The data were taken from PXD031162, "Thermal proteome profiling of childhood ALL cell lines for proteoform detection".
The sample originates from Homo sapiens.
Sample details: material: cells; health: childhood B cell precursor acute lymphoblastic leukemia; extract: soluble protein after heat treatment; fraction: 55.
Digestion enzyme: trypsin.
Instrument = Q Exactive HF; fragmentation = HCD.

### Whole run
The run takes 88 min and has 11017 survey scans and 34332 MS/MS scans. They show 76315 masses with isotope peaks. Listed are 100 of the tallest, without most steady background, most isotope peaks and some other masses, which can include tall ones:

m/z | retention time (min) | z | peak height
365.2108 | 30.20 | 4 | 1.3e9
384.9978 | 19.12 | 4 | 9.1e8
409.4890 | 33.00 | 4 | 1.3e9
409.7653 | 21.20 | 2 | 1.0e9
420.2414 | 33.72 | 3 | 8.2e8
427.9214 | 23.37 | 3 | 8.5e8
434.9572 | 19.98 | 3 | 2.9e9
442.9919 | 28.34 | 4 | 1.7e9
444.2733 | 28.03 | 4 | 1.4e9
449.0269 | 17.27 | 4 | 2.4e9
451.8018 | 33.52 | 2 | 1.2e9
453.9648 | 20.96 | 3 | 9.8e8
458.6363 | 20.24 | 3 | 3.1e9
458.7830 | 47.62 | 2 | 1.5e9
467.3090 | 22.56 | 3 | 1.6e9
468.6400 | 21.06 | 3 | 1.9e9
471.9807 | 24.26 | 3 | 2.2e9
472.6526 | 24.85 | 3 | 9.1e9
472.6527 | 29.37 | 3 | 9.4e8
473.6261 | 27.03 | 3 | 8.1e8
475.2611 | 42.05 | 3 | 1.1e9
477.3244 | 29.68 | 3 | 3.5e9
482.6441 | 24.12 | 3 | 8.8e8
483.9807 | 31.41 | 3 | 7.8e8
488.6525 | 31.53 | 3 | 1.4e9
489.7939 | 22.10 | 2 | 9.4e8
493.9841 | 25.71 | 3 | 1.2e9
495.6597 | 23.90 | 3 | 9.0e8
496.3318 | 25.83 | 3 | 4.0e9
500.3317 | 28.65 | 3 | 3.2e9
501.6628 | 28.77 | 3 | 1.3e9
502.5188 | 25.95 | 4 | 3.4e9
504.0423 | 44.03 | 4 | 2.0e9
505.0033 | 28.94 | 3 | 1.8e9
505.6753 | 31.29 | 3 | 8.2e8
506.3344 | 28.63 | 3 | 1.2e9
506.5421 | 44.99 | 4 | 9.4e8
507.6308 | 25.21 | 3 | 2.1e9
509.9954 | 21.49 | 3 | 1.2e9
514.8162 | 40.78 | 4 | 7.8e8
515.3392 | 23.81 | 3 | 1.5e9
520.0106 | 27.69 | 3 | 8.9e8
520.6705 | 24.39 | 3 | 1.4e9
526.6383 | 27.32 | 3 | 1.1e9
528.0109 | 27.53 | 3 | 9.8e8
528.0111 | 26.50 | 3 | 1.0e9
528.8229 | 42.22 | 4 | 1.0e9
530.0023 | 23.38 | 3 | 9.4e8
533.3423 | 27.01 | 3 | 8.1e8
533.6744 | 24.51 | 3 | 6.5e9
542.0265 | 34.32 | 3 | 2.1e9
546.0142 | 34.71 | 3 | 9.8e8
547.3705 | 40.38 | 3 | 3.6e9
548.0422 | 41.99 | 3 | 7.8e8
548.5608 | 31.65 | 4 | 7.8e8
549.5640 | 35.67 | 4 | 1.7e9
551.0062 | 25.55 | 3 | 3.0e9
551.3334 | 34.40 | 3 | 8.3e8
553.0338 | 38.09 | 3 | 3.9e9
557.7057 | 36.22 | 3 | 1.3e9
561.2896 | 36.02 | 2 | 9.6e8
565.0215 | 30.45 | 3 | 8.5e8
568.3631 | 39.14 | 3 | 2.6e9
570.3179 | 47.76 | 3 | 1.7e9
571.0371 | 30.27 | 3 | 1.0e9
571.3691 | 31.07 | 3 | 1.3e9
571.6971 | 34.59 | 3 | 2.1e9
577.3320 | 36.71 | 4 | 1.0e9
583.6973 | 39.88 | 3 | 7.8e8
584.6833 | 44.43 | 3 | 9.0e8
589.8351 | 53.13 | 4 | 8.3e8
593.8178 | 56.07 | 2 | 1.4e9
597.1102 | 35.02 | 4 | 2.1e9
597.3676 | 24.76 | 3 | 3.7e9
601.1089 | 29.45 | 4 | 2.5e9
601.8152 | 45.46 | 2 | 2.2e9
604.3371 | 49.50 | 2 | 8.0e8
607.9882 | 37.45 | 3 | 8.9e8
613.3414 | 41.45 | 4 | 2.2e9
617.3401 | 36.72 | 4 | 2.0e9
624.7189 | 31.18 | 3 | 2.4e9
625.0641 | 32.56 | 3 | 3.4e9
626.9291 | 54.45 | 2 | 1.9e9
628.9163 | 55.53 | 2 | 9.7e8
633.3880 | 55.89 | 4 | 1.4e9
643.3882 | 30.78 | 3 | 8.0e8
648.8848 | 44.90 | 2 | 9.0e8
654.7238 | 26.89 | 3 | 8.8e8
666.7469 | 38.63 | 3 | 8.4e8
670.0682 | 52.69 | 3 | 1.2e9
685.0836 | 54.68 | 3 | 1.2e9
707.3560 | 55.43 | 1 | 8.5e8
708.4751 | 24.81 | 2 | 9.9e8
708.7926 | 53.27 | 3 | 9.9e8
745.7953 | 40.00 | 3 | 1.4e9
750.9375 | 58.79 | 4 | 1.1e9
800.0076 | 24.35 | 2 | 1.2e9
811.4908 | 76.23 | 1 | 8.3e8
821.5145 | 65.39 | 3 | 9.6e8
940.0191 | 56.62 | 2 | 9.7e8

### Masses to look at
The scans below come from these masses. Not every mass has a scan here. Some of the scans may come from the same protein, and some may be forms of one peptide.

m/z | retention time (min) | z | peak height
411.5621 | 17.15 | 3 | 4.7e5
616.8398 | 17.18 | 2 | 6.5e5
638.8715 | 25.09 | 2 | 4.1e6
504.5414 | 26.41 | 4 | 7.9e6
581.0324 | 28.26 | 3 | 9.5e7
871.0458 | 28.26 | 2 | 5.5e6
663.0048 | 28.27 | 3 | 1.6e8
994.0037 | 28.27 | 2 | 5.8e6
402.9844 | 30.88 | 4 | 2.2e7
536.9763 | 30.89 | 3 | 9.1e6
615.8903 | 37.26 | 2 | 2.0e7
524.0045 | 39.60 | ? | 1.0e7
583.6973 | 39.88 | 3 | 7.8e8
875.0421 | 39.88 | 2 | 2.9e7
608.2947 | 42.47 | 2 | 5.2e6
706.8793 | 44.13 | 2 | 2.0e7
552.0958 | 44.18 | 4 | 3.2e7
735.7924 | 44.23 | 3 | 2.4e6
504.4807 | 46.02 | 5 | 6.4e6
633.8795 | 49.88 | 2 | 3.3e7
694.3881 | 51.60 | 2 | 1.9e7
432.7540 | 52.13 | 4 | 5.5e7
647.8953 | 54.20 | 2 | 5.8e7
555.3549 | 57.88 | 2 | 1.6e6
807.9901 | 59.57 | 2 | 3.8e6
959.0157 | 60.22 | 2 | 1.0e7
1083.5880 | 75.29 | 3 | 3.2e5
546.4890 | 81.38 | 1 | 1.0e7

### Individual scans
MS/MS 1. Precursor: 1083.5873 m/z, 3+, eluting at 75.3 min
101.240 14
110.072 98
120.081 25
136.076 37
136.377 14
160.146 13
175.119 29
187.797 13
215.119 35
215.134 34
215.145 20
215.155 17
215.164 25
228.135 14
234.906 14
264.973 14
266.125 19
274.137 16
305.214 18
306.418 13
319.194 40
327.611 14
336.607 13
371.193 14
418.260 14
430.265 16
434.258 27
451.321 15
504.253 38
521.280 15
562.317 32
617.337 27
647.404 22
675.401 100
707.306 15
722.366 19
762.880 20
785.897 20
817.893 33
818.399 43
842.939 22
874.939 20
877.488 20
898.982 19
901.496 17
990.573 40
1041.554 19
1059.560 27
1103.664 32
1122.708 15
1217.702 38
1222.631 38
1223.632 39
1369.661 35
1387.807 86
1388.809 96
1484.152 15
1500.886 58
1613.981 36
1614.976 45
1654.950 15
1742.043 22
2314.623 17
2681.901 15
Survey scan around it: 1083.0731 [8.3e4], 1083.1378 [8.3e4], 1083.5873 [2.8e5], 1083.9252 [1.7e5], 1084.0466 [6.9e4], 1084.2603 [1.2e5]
Marked peaks:
- 110.07: H immonium
- 120.08: F immonium
- 136.08: Y immonium
- 175.12: y1
- 228.14: internal-LN
- 266.13: internal-HQ
- 305.21: intact tag
- 434.26: b1
- 504.25: y4
- 562.32: b2
- 617.34: y5
- 647.40: a3
- 675.40: b3
- 817.89: b11^2
- 818.40: b11^2 iso1
- 877.49: y7
- 901.50: b5
- 990.57: y8
- 1041.55: b7-H2O
- 1059.56: b7
- 1103.66: y9
- 1217.70: y10
- 1222.63: b8
- 1223.63: b8 iso1
- 1369.66: b9
- 1387.81: y12
- 1388.81: y12 iso1
- 1500.89: y13
- 1613.98: y14
- 1614.98: y14 iso1
- 1742.04: y15
Leading candidate: [TMTpro]-EQLPESAYM[Oxidation]HQLLGLNLLFLLSQNR as its M+1 isotope
How sure: 0.95

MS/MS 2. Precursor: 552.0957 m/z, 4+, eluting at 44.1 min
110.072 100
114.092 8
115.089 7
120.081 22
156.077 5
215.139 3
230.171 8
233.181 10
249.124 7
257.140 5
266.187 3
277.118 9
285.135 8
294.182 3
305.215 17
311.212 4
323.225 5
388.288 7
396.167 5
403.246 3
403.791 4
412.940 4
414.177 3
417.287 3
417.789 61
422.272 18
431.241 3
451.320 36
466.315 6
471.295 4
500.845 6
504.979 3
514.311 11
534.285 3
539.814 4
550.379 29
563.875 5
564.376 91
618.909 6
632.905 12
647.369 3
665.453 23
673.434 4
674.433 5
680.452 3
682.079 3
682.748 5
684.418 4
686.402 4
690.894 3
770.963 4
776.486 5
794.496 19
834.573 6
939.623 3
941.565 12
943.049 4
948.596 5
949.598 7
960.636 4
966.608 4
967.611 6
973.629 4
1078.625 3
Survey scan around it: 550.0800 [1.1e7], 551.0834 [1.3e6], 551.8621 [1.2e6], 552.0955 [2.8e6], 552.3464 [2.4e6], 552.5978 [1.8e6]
Marked peaks:
- 110.07: H immonium
- 120.08: F immonium
- 215.14: internal-IT
- 249.12: internal-FE-CO
- 257.14: internal-HF-CO
- 277.12: internal-FE
- 285.14: internal-HF
- 294.18: internal-PPV
- 305.22: intact tag
- 396.17: internal-HFE-H2O
- 414.18: internal-HFE
- 417.79: b2^2
- 422.27: b6^3
- 431.24: internal-PPVH
- 451.32: y1
- 466.32: b3^2
- 471.30: b7^3
- 514.31: b8^3
- 539.81: y6^2
- 564.38: b5^2
- 632.91: b6^2
- 665.45: y3
- 686.40: y9^2
- 770.96: b8^2
- 776.49: y4-H2O
- 794.50: y4
- 834.57: b2
- 941.57: y5
- 1078.63: y6
Leading candidate: [TMTpro]-PK[TMTpro]PPVHFEITK[TMTpro]
How sure: 0.99

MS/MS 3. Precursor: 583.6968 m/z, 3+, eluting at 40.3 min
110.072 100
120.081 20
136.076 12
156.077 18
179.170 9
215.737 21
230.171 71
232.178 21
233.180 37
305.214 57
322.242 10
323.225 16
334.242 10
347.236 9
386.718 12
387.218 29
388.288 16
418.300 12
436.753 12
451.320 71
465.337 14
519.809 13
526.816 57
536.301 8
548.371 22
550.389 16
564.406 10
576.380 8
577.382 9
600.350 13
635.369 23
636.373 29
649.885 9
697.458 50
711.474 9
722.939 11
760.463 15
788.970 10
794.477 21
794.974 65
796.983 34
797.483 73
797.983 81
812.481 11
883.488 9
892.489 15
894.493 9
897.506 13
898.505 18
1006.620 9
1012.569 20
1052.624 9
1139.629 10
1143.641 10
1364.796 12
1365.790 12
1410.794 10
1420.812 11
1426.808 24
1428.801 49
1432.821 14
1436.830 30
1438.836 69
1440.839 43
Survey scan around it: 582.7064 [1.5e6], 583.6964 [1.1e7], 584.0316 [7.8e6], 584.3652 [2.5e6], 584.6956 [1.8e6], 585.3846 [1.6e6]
Marked peaks:
- 120.08: F immonium
- 305.21: intact tag
- 451.32: y1
- 526.82: b4^2
- 550.39: y2
- 600.35: b5^2
- 649.89: b6^2
- 697.46: y3
- 794.48: y4-H2O
- 812.48: y4
- 1012.57: y6
- 1052.62: b4
Leading candidate: [TMTpro]-K[TMTpro]GE[Methyl]DFVK[TMTpro]
How sure: 0.85

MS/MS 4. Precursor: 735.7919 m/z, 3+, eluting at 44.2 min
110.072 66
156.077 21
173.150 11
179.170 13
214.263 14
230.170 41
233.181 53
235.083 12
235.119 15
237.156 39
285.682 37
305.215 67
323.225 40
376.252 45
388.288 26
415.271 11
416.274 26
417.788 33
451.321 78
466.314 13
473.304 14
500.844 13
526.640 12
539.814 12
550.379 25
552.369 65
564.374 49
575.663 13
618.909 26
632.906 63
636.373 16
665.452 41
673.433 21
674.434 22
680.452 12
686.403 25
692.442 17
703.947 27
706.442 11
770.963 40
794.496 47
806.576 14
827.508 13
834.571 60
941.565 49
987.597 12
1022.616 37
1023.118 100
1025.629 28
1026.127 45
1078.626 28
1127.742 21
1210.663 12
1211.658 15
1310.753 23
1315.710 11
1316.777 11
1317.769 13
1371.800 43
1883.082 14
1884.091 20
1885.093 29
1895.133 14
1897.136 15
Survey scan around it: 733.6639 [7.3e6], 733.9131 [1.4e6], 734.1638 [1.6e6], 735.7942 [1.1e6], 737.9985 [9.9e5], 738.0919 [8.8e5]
The same neutral mass as scan 2, in a different charge state and at about the same time. The peaks in common include that scan's b8^2, y1, y3, y4, y5, y6, y6^2 and y9^2.
Marked peaks:
- 110.07: H immonium
- 305.22: intact tag
- 417.79: b2^2
- 451.32: y1
- 466.31: b3^2
- 539.81: y6^2
- 552.37: y2
- 564.37: b5^2
- 632.91: b6^2
- 665.45: y3
- 686.40: y9^2
- 706.44: b7^2
- 770.96: b8^2
- 794.50: y4
- 806.58: a2
- 827.51: b9^2
- 834.57: b2
- 941.57: y5
- 1078.63: y6
- 1127.74: b5
- 1371.80: y9
Leading candidate: [TMTpro]-PK[TMTpro]PPVHFEITK[TMTpro]
How sure: 0.99

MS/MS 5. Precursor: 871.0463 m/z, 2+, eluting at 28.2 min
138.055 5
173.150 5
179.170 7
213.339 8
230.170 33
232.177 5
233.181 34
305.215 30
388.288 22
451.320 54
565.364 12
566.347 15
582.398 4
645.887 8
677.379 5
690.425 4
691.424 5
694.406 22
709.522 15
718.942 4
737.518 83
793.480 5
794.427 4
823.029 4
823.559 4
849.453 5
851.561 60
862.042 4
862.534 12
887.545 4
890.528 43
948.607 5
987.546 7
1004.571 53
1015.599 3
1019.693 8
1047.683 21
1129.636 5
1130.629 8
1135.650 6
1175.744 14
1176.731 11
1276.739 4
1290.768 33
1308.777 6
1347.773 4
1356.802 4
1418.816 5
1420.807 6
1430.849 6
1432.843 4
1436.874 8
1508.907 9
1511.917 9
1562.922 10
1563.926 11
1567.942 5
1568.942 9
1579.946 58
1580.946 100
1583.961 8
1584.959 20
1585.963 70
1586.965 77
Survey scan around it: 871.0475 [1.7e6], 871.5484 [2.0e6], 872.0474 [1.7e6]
Marked peaks:
- 305.22: intact tag
- 451.32: y1
- 566.35: y2
- 645.89: b6^2
- 677.38: y3-NH3
- 694.41: y3
- 709.52: a1
- 737.52: b1
- 793.48: y4
- 823.56: a2
- 851.56: b2
- 862.04: prec-H2O^2
- 862.53: prec-NH3^2
- 890.53: y5
- 948.61: b3
- 987.55: y6-NH3
- 1004.57: y6
- 1019.69: a4
- 1047.68: b4
- 1175.74: b5
- 1290.77: b6
Leading candidate: [TMTpro]-K[TMTpro]NPVQDK[TMTpro]
How sure: 0.99

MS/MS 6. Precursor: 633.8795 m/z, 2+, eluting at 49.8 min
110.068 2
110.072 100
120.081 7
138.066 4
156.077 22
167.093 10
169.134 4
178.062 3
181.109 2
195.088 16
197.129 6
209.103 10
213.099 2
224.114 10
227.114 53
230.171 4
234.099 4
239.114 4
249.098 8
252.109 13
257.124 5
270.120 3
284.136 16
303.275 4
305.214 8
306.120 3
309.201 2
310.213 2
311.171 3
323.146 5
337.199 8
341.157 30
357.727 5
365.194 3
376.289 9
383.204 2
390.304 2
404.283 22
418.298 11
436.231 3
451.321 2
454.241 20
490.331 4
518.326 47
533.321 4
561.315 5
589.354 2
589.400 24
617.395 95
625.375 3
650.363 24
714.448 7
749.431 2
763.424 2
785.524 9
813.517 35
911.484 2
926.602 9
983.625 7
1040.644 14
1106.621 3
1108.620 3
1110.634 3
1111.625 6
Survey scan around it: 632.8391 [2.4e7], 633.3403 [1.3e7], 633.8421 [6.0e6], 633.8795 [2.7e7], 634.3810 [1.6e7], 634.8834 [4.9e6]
Marked peaks:
- 110.07: H immonium
- 167.09: internal-GH-CO
- 169.13: internal-VP-CO
- 195.09: internal-GH
- 197.13: internal-VP
- 209.10: y2-H2O
- 227.11: y2
- 252.11: internal-GGH
- 284.14: y3
- 305.21: intact tag
- 310.21: internal-PVI
- 311.17: internal-NVP
- 323.15: y4-H2O
- 341.16: y4
- 365.19: internal-IGGH
- 376.29: a1
- 404.28: b1
- 454.24: y5
- 490.33: a2
- 518.33: b2
- 561.32: internal-PVIGGH
- 589.35: b9^2
- 589.40: a3
- 617.40: b3
- 650.36: y7
- 714.45: b4
- 749.43: y8
- 785.52: a5
- 813.52: b5
- 926.60: b6
- 983.63: b7
- 1040.64: b8
Leading candidate: [TMTpro]-VNVPVIGGHA
How sure: 0.99

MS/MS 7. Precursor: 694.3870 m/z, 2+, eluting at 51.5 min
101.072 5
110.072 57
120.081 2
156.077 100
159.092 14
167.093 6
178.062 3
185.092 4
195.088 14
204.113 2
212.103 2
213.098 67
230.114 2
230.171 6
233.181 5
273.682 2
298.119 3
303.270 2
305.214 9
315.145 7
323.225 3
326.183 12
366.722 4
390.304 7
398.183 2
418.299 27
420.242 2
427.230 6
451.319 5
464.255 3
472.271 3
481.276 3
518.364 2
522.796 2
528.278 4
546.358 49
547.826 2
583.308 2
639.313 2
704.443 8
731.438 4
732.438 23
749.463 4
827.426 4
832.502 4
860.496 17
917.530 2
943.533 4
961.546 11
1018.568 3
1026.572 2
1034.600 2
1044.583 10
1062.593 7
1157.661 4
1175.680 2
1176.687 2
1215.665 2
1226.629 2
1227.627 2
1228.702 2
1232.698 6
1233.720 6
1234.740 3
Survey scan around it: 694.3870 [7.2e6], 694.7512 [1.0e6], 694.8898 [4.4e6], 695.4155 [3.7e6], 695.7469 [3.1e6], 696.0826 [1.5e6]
Marked peaks:
- 101.07: Q immonium
- 110.07: H immonium
- 156.08: y1
- 159.09: W immonium
- 195.09: y2-H2O
- 212.10: internal-QT-H2O
- 213.10: y2
- 230.11: internal-QT
- 305.21: intact tag
- 315.15: internal-QW
- 326.18: y3
- 390.30: a1
- 418.30: b1
- 427.23: y4
- 518.36: a2
- 528.28: y5
- 546.36: b2
- 639.31: y6-NH3
- 704.44: a3
- 732.44: b3
- 832.50: a4
- 860.50: b4
- 943.53: b5-H2O
- 961.55: b5
- 1034.60: a6
- 1044.58: b6-H2O
- 1062.59: b6
- 1157.66: b7-H2O
- 1175.68: b7
- 1176.69: b7 iso1
- 1215.67: b8-NH3
- 1232.70: b8
Leading candidate: [TMTpro]-LQWQTTLGH
How sure: 0.99

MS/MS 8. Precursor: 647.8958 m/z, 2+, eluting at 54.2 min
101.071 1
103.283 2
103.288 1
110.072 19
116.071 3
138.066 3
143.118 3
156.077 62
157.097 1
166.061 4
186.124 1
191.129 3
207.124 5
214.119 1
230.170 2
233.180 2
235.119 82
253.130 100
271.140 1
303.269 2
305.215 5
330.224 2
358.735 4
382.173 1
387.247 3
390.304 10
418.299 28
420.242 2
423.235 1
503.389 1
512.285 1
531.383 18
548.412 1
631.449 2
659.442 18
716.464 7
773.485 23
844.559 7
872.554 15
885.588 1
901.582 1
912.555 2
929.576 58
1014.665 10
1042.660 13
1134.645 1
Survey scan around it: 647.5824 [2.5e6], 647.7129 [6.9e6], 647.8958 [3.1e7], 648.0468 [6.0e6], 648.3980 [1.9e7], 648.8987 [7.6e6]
Marked peaks:
- 101.07: Q immonium
- 110.07: H immonium
- 138.07: y1-H2O
- 156.08: y1
- 157.10: internal-GV
- 214.12: internal-GGV
- 235.12: y2-H2O
- 253.13: y2
- 271.14: internal-GGVG
- 305.22: intact tag
- 390.30: a1
- 418.30: b1
- 423.24: y4
- 503.39: a2
- 531.38: b2
- 631.45: a3
- 659.44: b3
- 716.46: b4
- 773.49: b5
- 844.56: a6
- 872.55: b6
- 901.58: a7
- 912.56: b7-NH3
- 929.58: b7
- 1014.67: a8
- 1042.66: b8
Leading candidate: [TMTpro]-ILQGGVGIPH
How sure: 0.99

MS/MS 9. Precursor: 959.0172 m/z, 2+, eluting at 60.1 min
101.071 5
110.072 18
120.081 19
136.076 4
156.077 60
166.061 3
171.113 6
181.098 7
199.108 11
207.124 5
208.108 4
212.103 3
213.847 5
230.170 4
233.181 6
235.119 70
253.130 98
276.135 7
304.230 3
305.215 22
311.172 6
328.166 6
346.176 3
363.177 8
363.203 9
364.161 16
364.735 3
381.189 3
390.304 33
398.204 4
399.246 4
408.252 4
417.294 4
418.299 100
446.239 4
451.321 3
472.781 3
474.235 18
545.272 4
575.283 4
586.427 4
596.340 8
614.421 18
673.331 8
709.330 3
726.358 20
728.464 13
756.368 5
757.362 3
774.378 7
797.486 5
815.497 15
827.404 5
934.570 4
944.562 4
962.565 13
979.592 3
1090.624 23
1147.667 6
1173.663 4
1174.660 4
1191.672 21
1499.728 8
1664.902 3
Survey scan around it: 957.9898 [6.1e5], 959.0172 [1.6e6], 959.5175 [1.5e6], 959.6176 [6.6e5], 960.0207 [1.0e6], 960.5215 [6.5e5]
Marked peaks:
- 101.07: Q immonium
- 110.07: H immonium
- 120.08: F immonium
- 156.08: y1
- 171.11: internal-TP-CO
- 181.10: internal-TP-H2O
- 199.11: internal-TP
- 235.12: y2-H2O
- 253.13: y2
- 276.14: internal-FQ
- 305.22: intact tag
- 311.17: internal-PVN
- 328.17: internal-PTF-H2O
- 346.18: internal-PTF
- 363.18: y3-H2O
- 364.16: y3-NH3
- 381.19: y3
- 390.30: a1
- 398.20: internal-PVNS
- 418.30: b1
- 474.24: internal-FQTP
- 545.27: internal-PVNSF
- 586.43: a3
- 614.42: b3
- 673.33: internal-PVNSFQ
- 709.33: y6-NH3
- 726.36: y6
- 728.46: b4
- 797.49: b5-H2O
- 815.50: b5
- 827.40: y7
- 934.57: a6
- 944.56: b6-H2O
- 962.57: b6
- 1090.62: b7
- 1173.66: b8-H2O
- 1174.66: b8-H2O iso1
- 1191.67: b8
- 1499.73: y13
- 1664.90: b12
Leading candidate: [TMTpro]-LPVNSFQTPTFQPH
How sure: 0.99

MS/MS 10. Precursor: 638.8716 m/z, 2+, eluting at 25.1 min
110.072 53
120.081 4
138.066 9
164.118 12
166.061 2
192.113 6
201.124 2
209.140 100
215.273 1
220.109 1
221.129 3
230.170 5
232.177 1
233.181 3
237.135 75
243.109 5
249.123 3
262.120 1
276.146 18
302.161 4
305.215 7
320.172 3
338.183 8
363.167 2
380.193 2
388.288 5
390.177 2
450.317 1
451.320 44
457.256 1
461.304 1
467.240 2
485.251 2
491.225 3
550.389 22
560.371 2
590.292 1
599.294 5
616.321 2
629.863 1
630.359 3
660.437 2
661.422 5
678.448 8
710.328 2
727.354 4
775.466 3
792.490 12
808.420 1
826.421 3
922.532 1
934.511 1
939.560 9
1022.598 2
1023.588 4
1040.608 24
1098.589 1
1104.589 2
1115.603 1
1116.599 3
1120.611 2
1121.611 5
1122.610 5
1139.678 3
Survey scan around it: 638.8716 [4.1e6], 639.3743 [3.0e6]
Marked peaks:
- 110.07: H immonium
- 120.08: F immonium
- 201.12: internal-VT
- 209.14: a2
- 221.13: internal-TF-CO
- 237.14: b2
- 243.11: internal-NQ
- 249.12: internal-TF
- 262.12: internal-FN
- 305.22: intact tag
- 320.17: b3-H2O
- 338.18: b3
- 363.17: internal-TFN
- 390.18: internal-FNQ
- 451.32: y1
- 457.26: a4
- 467.24: b4-H2O
- 485.25: b4
- 491.23: internal-TFNQ
- 550.39: y2
- 599.29: b5
- 629.86: prec-H2O^2
- 630.36: prec-NH3^2
- 660.44: y3-H2O
- 661.42: y3-NH3
- 678.45: y3
- 710.33: b6-NH3
- 727.35: b6
- 775.47: y4-NH3
- 792.49: y4
- 826.42: b7
- 922.53: y5-NH3
- 939.56: y5
- 1022.60: y6-H2O
- 1023.59: y6-NH3
- 1040.61: y6
- 1139.68: y7
Leading candidate: HVTFNQVK[TMTpro]
How sure: 0.99

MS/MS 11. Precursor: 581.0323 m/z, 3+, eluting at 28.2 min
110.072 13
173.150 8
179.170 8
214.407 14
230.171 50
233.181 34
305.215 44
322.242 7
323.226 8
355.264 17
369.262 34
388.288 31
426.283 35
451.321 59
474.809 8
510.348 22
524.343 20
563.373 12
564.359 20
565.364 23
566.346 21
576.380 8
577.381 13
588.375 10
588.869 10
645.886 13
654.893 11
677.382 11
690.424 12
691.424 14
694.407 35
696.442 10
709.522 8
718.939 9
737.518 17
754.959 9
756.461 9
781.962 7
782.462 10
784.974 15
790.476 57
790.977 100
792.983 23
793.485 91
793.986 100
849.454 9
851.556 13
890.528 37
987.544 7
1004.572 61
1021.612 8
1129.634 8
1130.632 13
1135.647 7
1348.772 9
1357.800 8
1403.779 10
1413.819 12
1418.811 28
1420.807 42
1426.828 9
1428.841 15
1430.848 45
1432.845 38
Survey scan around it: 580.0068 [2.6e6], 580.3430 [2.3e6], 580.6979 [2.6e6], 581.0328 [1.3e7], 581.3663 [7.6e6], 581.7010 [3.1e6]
Same neutral mass as scan 5, in a different charge state and at about the same time. The peaks in common include scan 5's b1, b2, b6^2, y1, y2, y3, y5 and y6.
Marked peaks:
- 305.22: intact tag
- 369.26: b1^2
- 426.28: b2^2
- 451.32: y1
- 474.81: b3^2
- 524.34: b4^2
- 566.35: y2
- 588.38: b5^2
- 645.89: b6^2
- 677.38: y3-NH3
- 694.41: y3
- 709.52: a1
- 737.52: b1
- 851.56: b2
- 890.53: y5
- 987.54: y6-NH3
- 1004.57: y6
Leading candidate: [TMTpro]-K[TMTpro]NPVQDK[TMTpro]
How sure: 0.99

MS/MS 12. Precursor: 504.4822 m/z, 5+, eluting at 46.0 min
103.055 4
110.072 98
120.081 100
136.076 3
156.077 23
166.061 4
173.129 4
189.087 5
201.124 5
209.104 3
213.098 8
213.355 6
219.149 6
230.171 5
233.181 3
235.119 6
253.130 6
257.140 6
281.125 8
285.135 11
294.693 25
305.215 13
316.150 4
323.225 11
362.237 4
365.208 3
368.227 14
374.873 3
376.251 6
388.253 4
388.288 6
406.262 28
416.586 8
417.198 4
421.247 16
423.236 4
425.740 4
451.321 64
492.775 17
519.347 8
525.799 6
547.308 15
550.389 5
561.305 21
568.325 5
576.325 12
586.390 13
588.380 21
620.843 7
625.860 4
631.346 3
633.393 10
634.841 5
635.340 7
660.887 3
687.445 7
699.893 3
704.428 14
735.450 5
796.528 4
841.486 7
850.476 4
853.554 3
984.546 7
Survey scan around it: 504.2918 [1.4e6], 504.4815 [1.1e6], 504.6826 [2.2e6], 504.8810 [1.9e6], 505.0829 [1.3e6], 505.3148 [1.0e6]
Marked peaks:
- 110.07: H immonium
- 120.08: F immonium
- 173.13: internal-VT-CO
- 189.09: internal-TS
- 201.12: internal-VT
- 209.10: internal-AH
- 253.13: internal-HE[Methyl]-CO
- 257.14: internal-HF-CO
- 281.13: internal-HE[Methyl]
- 285.14: internal-HF
- 294.69: y2^2
- 305.22: intact tag
- 316.15: internal-SLD
- 368.23: y3^2
- 406.26: b1
- 417.20: internal-TSLD
- 421.25: b5^2
- 425.74: y4^2
- 451.32: y1
- 492.78: b6^2
- 519.35: b2
- 525.80: y6^2
- 561.31: b7^2
- 576.33: y7^2
- 588.38: y2
- 625.86: y8^2
- 633.39: b3
- 634.84: b8^2
- 635.34: b8^2 iso1
- 704.43: b4
- 735.45: y3
- 841.49: b5
- 850.48: y4
- 984.55: b6
Leading candidate: [TMTpro]-TLNAHE[Methyl]HFVTSLDFHK[TMTpro]
How sure: 0.90

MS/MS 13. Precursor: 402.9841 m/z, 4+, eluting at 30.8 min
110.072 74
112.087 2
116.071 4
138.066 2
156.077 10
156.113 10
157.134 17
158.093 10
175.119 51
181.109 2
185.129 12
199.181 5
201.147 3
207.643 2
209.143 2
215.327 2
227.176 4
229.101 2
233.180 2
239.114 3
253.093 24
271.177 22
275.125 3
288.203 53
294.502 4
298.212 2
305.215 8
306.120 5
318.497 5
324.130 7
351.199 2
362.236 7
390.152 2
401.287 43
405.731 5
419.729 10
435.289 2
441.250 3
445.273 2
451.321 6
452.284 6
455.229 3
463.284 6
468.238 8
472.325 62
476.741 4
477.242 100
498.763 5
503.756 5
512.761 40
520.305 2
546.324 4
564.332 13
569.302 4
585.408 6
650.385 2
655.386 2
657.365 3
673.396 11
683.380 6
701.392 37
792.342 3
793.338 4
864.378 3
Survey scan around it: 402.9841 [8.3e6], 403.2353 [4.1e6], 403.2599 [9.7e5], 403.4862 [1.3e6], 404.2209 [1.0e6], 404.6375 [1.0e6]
Marked peaks:
- 110.07: H immonium
- 112.09: R-NH3 immonium
- 157.13: internal-AL-CO
- 158.09: y1-NH3
- 175.12: y1
- 185.13: internal-AL
- 199.18: internal-IL-CO
- 201.15: y3^2
- 227.18: internal-IL
- 239.11: internal-TH
- 253.09: internal-HD
- 271.18: y2-NH3
- 275.13: internal-HH
- 288.20: y2
- 298.21: internal-LAI
- 305.22: intact tag
- 318.50: b6^3
- 324.13: internal-HDA
- 351.20: b4^2
- 362.24: b1
- 390.15: internal-HHD
- 401.29: y3
- 419.73: b5^2
- 435.29: a2
- 445.27: b2-H2O
- 463.28: b2
- 468.24: b6-H2O^2
- 472.33: y4
- 477.24: b6^2
- 503.76: b7-H2O^2
- 512.76: b7^2
- 546.32: b3-H2O
- 564.33: b3
- 569.30: b8^2
- 585.41: y5
- 673.40: a4
- 683.38: b4-H2O
- 701.39: b4
Leading candidate: [TMTpro]-GTTHHDALAILR
How sure: 0.99

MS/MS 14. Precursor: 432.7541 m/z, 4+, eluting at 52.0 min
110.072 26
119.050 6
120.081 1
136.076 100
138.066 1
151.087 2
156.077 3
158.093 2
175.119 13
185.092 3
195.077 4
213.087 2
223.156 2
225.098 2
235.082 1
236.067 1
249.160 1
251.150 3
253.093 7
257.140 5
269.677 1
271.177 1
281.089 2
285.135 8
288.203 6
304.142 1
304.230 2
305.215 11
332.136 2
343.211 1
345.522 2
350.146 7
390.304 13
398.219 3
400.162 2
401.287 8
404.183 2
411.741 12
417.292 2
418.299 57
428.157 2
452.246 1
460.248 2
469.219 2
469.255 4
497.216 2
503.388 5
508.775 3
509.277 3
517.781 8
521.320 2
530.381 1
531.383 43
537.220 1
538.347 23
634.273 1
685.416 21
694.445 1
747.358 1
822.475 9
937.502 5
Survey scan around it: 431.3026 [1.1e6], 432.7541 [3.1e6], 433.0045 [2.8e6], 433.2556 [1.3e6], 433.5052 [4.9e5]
Marked peaks:
- 110.07: H immonium
- 120.08: F immonium
- 136.08: Y immonium
- 158.09: y1-NH3
- 175.12: y1
- 185.09: internal-PD-CO
- 213.09: internal-PD
- 223.16: internal-HL-CO
- 225.10: internal-DH-CO
- 251.15: internal-HL
- 253.09: internal-DH
- 257.14: internal-HF-CO
- 269.68: y4^2
- 271.18: y2-NH3
- 285.14: internal-HF
- 288.20: y2
- 305.22: intact tag
- 343.21: y5^2
- 345.52: y8^3
- 350.15: internal-PDH
- 390.30: a1
- 398.22: internal-FHL
- 400.16: internal-DHF
- 401.29: y3
- 411.74: y6^2
- 418.30: b1
- 460.25: y7-H2O^2
- 469.26: y7^2
- 497.22: internal-PDHF
- 503.39: a2
- 508.78: y8-H2O^2
- 509.28: y8-H2O^2 iso1
- 517.78: y8^2
- 521.32: y4-NH3
- 531.38: b2
- 537.22: internal-DHFH
- 538.35: y4
- 634.27: internal-PDHFH
- 685.42: y5
- 694.45: b3
- 747.36: internal-PDHFHL
- 822.48: y6
- 937.50: y7
Leading candidate: [TMTpro]-LLYPDHFHLLR
How sure: 0.99

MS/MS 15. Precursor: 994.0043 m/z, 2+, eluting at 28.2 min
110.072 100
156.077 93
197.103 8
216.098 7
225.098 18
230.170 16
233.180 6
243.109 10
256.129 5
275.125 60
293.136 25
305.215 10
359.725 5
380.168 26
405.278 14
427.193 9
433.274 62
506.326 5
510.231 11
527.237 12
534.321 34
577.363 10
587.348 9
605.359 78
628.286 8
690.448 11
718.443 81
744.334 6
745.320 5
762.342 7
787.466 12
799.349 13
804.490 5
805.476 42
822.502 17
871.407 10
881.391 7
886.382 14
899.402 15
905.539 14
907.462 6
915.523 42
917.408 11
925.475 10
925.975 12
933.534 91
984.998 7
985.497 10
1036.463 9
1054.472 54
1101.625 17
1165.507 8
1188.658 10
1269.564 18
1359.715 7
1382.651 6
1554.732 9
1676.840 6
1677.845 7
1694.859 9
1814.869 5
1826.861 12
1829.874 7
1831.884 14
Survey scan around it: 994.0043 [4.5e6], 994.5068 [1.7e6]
Marked peaks:
- 110.07: H immonium
- 156.08: y1
- 197.10: internal-SH-CO
- 216.10: internal-SQ
- 225.10: internal-SH
- 256.13: internal-PAS
- 275.13: y2-H2O
- 293.14: y2
- 305.22: intact tag
- 380.17: y3
- 405.28: a1
- 427.19: internal-PASGN
- 433.27: b1
- 506.33: a2
- 527.24: y4
- 534.32: b2
- 577.36: a3
- 587.35: b3-H2O
- 605.36: b3
- 628.29: y5
- 690.45: a4
- 718.44: b4
- 787.47: b5-H2O
- 799.35: y7
- 805.48: b5
- 886.38: y8
- 905.54: a6
- 907.46: b15-H2O^2
- 915.52: b6-H2O
- 933.53: b6
- 985.00: prec-H2O^2
- 985.50: prec-NH3^2
- 1036.46: y10-H2O
- 1054.47: y10
- 1101.63: b8
- 1165.51: y11-NH3
- 1188.66: b9
- 1269.56: y12
- 1359.72: b11
- 1382.65: y13
- 1554.73: y15
- 1677.85: b14-NH3
- 1694.86: b14
Leading candidate: [TMTpro]-QTAISQPASGNTFSHH
How sure: 0.99

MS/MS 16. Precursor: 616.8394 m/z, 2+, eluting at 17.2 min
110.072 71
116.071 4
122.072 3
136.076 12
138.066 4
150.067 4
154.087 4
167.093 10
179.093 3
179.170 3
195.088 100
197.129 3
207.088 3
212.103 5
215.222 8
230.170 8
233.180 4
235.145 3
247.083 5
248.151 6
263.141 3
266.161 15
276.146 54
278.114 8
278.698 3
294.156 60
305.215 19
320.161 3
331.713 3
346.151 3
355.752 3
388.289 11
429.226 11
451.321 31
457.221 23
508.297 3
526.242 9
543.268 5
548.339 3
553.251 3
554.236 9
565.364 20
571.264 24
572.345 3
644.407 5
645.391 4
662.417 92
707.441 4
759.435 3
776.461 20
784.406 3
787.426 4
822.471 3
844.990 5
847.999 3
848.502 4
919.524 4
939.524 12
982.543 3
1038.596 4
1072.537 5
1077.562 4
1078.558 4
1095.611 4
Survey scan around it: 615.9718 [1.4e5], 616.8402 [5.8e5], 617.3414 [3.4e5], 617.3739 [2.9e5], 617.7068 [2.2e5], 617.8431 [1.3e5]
Marked peaks:
- 110.07: H immonium
- 136.08: Y immonium
- 167.09: a2
- 195.09: b2
- 212.10: internal-NP
- 235.15: internal-VY-CO
- 263.14: internal-VY
- 266.16: a3
- 276.15: b3-H2O
- 278.11: internal-YN
- 294.16: b3
- 305.22: intact tag
- 320.16: internal-GVY
- 429.23: a4
- 451.32: y1
- 457.22: b4
- 543.27: a5
- 548.34: y2-NH3
- 553.25: b5-H2O
- 554.24: b5-NH3
- 565.36: y2
- 571.26: b5
- 644.41: y3-H2O
- 645.39: y3-NH3
- 662.42: y3
- 759.44: y4-NH3
- 776.46: y4
- 939.52: y5
- 1038.60: y6
- 1095.61: y7
Leading candidate: HGVYNPNK[TMTpro]
How sure: 0.99

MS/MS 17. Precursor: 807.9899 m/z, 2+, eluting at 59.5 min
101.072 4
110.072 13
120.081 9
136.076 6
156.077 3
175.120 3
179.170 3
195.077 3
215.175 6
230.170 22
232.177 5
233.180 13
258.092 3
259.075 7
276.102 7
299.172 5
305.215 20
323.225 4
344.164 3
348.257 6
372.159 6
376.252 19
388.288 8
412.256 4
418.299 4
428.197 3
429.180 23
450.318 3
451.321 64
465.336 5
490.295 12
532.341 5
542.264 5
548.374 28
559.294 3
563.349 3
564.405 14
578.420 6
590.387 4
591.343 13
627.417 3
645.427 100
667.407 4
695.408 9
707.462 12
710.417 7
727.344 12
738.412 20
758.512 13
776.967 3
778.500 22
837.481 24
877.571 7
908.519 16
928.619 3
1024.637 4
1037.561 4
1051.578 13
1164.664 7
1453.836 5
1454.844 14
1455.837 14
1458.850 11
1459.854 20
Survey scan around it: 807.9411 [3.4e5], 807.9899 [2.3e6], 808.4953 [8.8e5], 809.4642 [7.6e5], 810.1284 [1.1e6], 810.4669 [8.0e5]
Marked peaks:
- 120.08: F immonium
- 305.22: intact tag
- 348.26: a1
- 376.25: b1
- 451.32: y1
- 490.30: b2
- 563.35: y7^2
- 564.41: y2
- 591.34: b3
- 707.46: y3
- 710.42: a4
- 738.41: b4
- 778.50: y4
- 837.48: b5
- 877.57: y5
- 908.52: b6
- 1024.64: y6
- 1051.58: b7
- 1164.66: b8
Leading candidate: [TMTpro]-ANTFVAE[Methyl]LK[TMTpro]
How sure: 0.90

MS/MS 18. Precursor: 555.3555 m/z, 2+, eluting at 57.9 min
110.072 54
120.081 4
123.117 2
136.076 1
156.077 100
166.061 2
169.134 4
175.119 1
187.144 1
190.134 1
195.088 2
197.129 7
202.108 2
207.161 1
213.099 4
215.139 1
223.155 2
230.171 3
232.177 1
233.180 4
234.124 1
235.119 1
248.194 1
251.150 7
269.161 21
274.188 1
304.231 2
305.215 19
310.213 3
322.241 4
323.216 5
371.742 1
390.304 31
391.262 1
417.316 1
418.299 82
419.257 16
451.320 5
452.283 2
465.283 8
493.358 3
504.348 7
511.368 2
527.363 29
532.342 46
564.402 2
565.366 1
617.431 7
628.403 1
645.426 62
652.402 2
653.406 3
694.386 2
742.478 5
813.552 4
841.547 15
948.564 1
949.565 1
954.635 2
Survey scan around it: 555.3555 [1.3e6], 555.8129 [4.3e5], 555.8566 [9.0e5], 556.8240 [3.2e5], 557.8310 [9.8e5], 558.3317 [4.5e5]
Marked peaks:
- 110.07: H immonium
- 156.08: y1
- 169.13: internal-PV-CO
- 197.13: internal-PV
- 251.15: y2-H2O
- 269.16: y2
- 305.22: intact tag
- 310.21: internal-LPV
- 391.26: a1
- 419.26: b1
- 465.28: y4
- 504.35: a2
- 532.34: b2
- 617.43: a3
- 628.40: b3-NH3
- 645.43: b3
- 742.48: b4
- 813.55: a5
- 841.55: b5
- 954.64: b6
Leading candidate: [TMTpro]-NLLPVLH
How sure: 0.98

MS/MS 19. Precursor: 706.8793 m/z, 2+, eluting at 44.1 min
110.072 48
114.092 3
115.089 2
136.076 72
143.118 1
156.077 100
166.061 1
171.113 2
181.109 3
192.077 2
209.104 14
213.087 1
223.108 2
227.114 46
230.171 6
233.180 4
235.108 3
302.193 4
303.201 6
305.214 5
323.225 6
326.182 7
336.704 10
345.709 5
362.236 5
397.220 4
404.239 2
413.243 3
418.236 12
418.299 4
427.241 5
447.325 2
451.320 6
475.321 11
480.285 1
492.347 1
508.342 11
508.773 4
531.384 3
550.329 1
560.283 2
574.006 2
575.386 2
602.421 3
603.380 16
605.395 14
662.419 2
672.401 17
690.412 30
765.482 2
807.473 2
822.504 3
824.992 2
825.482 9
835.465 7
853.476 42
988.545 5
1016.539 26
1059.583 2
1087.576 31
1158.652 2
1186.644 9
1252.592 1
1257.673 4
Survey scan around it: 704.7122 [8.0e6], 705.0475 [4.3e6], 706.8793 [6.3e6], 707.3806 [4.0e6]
Marked peaks:
- 110.07: H immonium
- 136.08: Y immonium
- 143.12: internal-AV-CO
- 156.08: y1
- 171.11: internal-AV
- 209.10: y2-H2O
- 227.11: y2
- 235.11: internal-YA
- 305.21: intact tag
- 326.18: y3
- 362.24: b1
- 397.22: y4
- 447.33: a2
- 475.32: b2
- 560.28: y5
- 575.39: a3
- 603.38: b3
- 662.42: a4
- 672.40: b4-H2O
- 690.41: b4
- 825.48: a5
- 835.47: b5-H2O
- 853.48: b5
- 988.55: a6
- 1016.54: b6
- 1059.58: a7
- 1087.58: b7
- 1158.65: a8
- 1186.64: b8
- 1257.67: b9
Leading candidate: [TMTpro]-GLQSYYAVAH
How sure: 0.99

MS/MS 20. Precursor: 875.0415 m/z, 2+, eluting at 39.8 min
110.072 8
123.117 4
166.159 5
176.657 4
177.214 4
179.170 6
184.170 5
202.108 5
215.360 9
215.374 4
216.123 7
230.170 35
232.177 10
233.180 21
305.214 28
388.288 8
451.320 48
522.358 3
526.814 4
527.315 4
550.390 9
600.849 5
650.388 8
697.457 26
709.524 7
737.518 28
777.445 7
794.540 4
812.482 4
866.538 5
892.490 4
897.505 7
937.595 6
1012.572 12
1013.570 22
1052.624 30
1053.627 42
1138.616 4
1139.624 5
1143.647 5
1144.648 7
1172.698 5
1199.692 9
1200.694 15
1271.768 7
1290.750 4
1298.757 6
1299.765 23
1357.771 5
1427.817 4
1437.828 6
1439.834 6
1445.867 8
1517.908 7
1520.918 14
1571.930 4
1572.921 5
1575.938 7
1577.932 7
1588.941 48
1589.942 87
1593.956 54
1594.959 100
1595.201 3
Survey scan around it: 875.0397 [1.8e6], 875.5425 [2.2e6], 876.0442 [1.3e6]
The same neutral mass as scan 3, at another charge. Shared peaks include scan 3's b4, b4^2, y1, y2, y3, y4 and y6.
Marked peaks:
- 305.21: intact tag
- 451.32: y1
- 526.81: b4^2
- 527.32: b4^2 iso1
- 550.39: y2
- 697.46: y3
- 709.52: a1
- 737.52: b1
- 794.54: b2
- 812.48: y4
- 937.60: b3
- 1012.57: y6
- 1052.62: b4
- 1199.69: b5
- 1298.76: b6
Leading candidate: [TMTpro]-K[TMTpro]GE[Methyl]DFVK[TMTpro]
How sure: 0.90

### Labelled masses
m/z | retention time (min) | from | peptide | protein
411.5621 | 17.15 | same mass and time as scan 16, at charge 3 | HGVYNPNK[TMTpro] | MDH2
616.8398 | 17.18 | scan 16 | HGVYNPNK[TMTpro] | MDH2
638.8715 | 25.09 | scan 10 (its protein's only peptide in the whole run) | HVTFNQVK[TMTpro] | WARS1 (rests on one peptide)
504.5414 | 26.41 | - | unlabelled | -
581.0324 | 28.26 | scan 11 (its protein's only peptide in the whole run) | [TMTpro]-K[TMTpro]NPVQDK[TMTpro] | VPS13C (rests on one peptide)
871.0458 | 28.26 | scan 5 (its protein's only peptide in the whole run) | [TMTpro]-K[TMTpro]NPVQDK[TMTpro] | VPS13C (rests on one peptide)
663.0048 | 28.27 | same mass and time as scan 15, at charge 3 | [TMTpro]-QTAISQPASGNTFSHH | UBAP2L
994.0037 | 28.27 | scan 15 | [TMTpro]-QTAISQPASGNTFSHH | UBAP2L
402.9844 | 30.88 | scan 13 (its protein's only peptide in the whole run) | [TMTpro]-GTTHHDALAILR | IL16 (rests on one peptide)
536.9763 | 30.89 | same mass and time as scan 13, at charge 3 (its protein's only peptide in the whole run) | [TMTpro]-GTTHHDALAILR | IL16 (rests on one peptide)
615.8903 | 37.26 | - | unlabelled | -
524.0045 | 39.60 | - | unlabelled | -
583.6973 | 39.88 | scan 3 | [TMTpro]-K[TMTpro]GE[Methyl]DFVK[TMTpro] | MDH2
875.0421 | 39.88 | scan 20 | [TMTpro]-K[TMTpro]GE[Methyl]DFVK[TMTpro] | MDH2
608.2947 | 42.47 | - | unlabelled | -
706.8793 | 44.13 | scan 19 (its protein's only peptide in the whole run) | [TMTpro]-GLQSYYAVAH | SMARCA4 (rests on one peptide)
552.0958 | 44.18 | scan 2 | [TMTpro]-PK[TMTpro]PPVHFEITK[TMTpro] | ARHGAP35
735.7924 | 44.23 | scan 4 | [TMTpro]-PK[TMTpro]PPVHFEITK[TMTpro] | ARHGAP35
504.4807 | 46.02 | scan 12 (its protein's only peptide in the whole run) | [TMTpro]-TLNAHE[Methyl]HFVTSLDFHK[TMTpro] | PAFAH1B1 (rests on one peptide)
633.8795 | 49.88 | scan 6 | [TMTpro]-VNVPVIGGHA | MDH2
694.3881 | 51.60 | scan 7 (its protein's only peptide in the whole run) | [TMTpro]-LQWQTTLGH | CUL4A (rests on one peptide)
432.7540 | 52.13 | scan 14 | [TMTpro]-LLYPDHFHLLR | PPP5C
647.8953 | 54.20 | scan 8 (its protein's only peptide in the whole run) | [TMTpro]-ILQGGVGIPH | CSNK1A1 (or a close relative) (rests on one peptide)
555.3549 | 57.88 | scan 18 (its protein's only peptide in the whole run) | [TMTpro]-NLLPVLH | FBXO5 (rests on one peptide)
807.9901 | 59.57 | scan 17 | [TMTpro]-ANTFVAE[Methyl]LK[TMTpro] | MDH2
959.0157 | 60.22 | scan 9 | [TMTpro]-LPVNSFQTPTFQPH | ARHGAP35
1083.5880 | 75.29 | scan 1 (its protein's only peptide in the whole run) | [TMTpro]-EQLPESAYM[Oxidation]HQLLGLNLLFLLSQNR as its M+1 isotope | PSMD8 (rests on one peptide)
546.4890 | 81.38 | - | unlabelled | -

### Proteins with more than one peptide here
- Scans 2, 4 and 9: 2 peptides of Rho GTPase-activating protein 35 (ARHGAP35, Q9NRY4). These scans cover residues 646-659 and 1043-1053 of its 1499 residues.
- Scans 3, 6, 16, 17 and 20: 4 peptides of Malate dehydrogenase, mitochondrial (MDH2, P40926). These scans cover residues 158-165, 177-185, 192-201 and 329-335 of its 338 residues.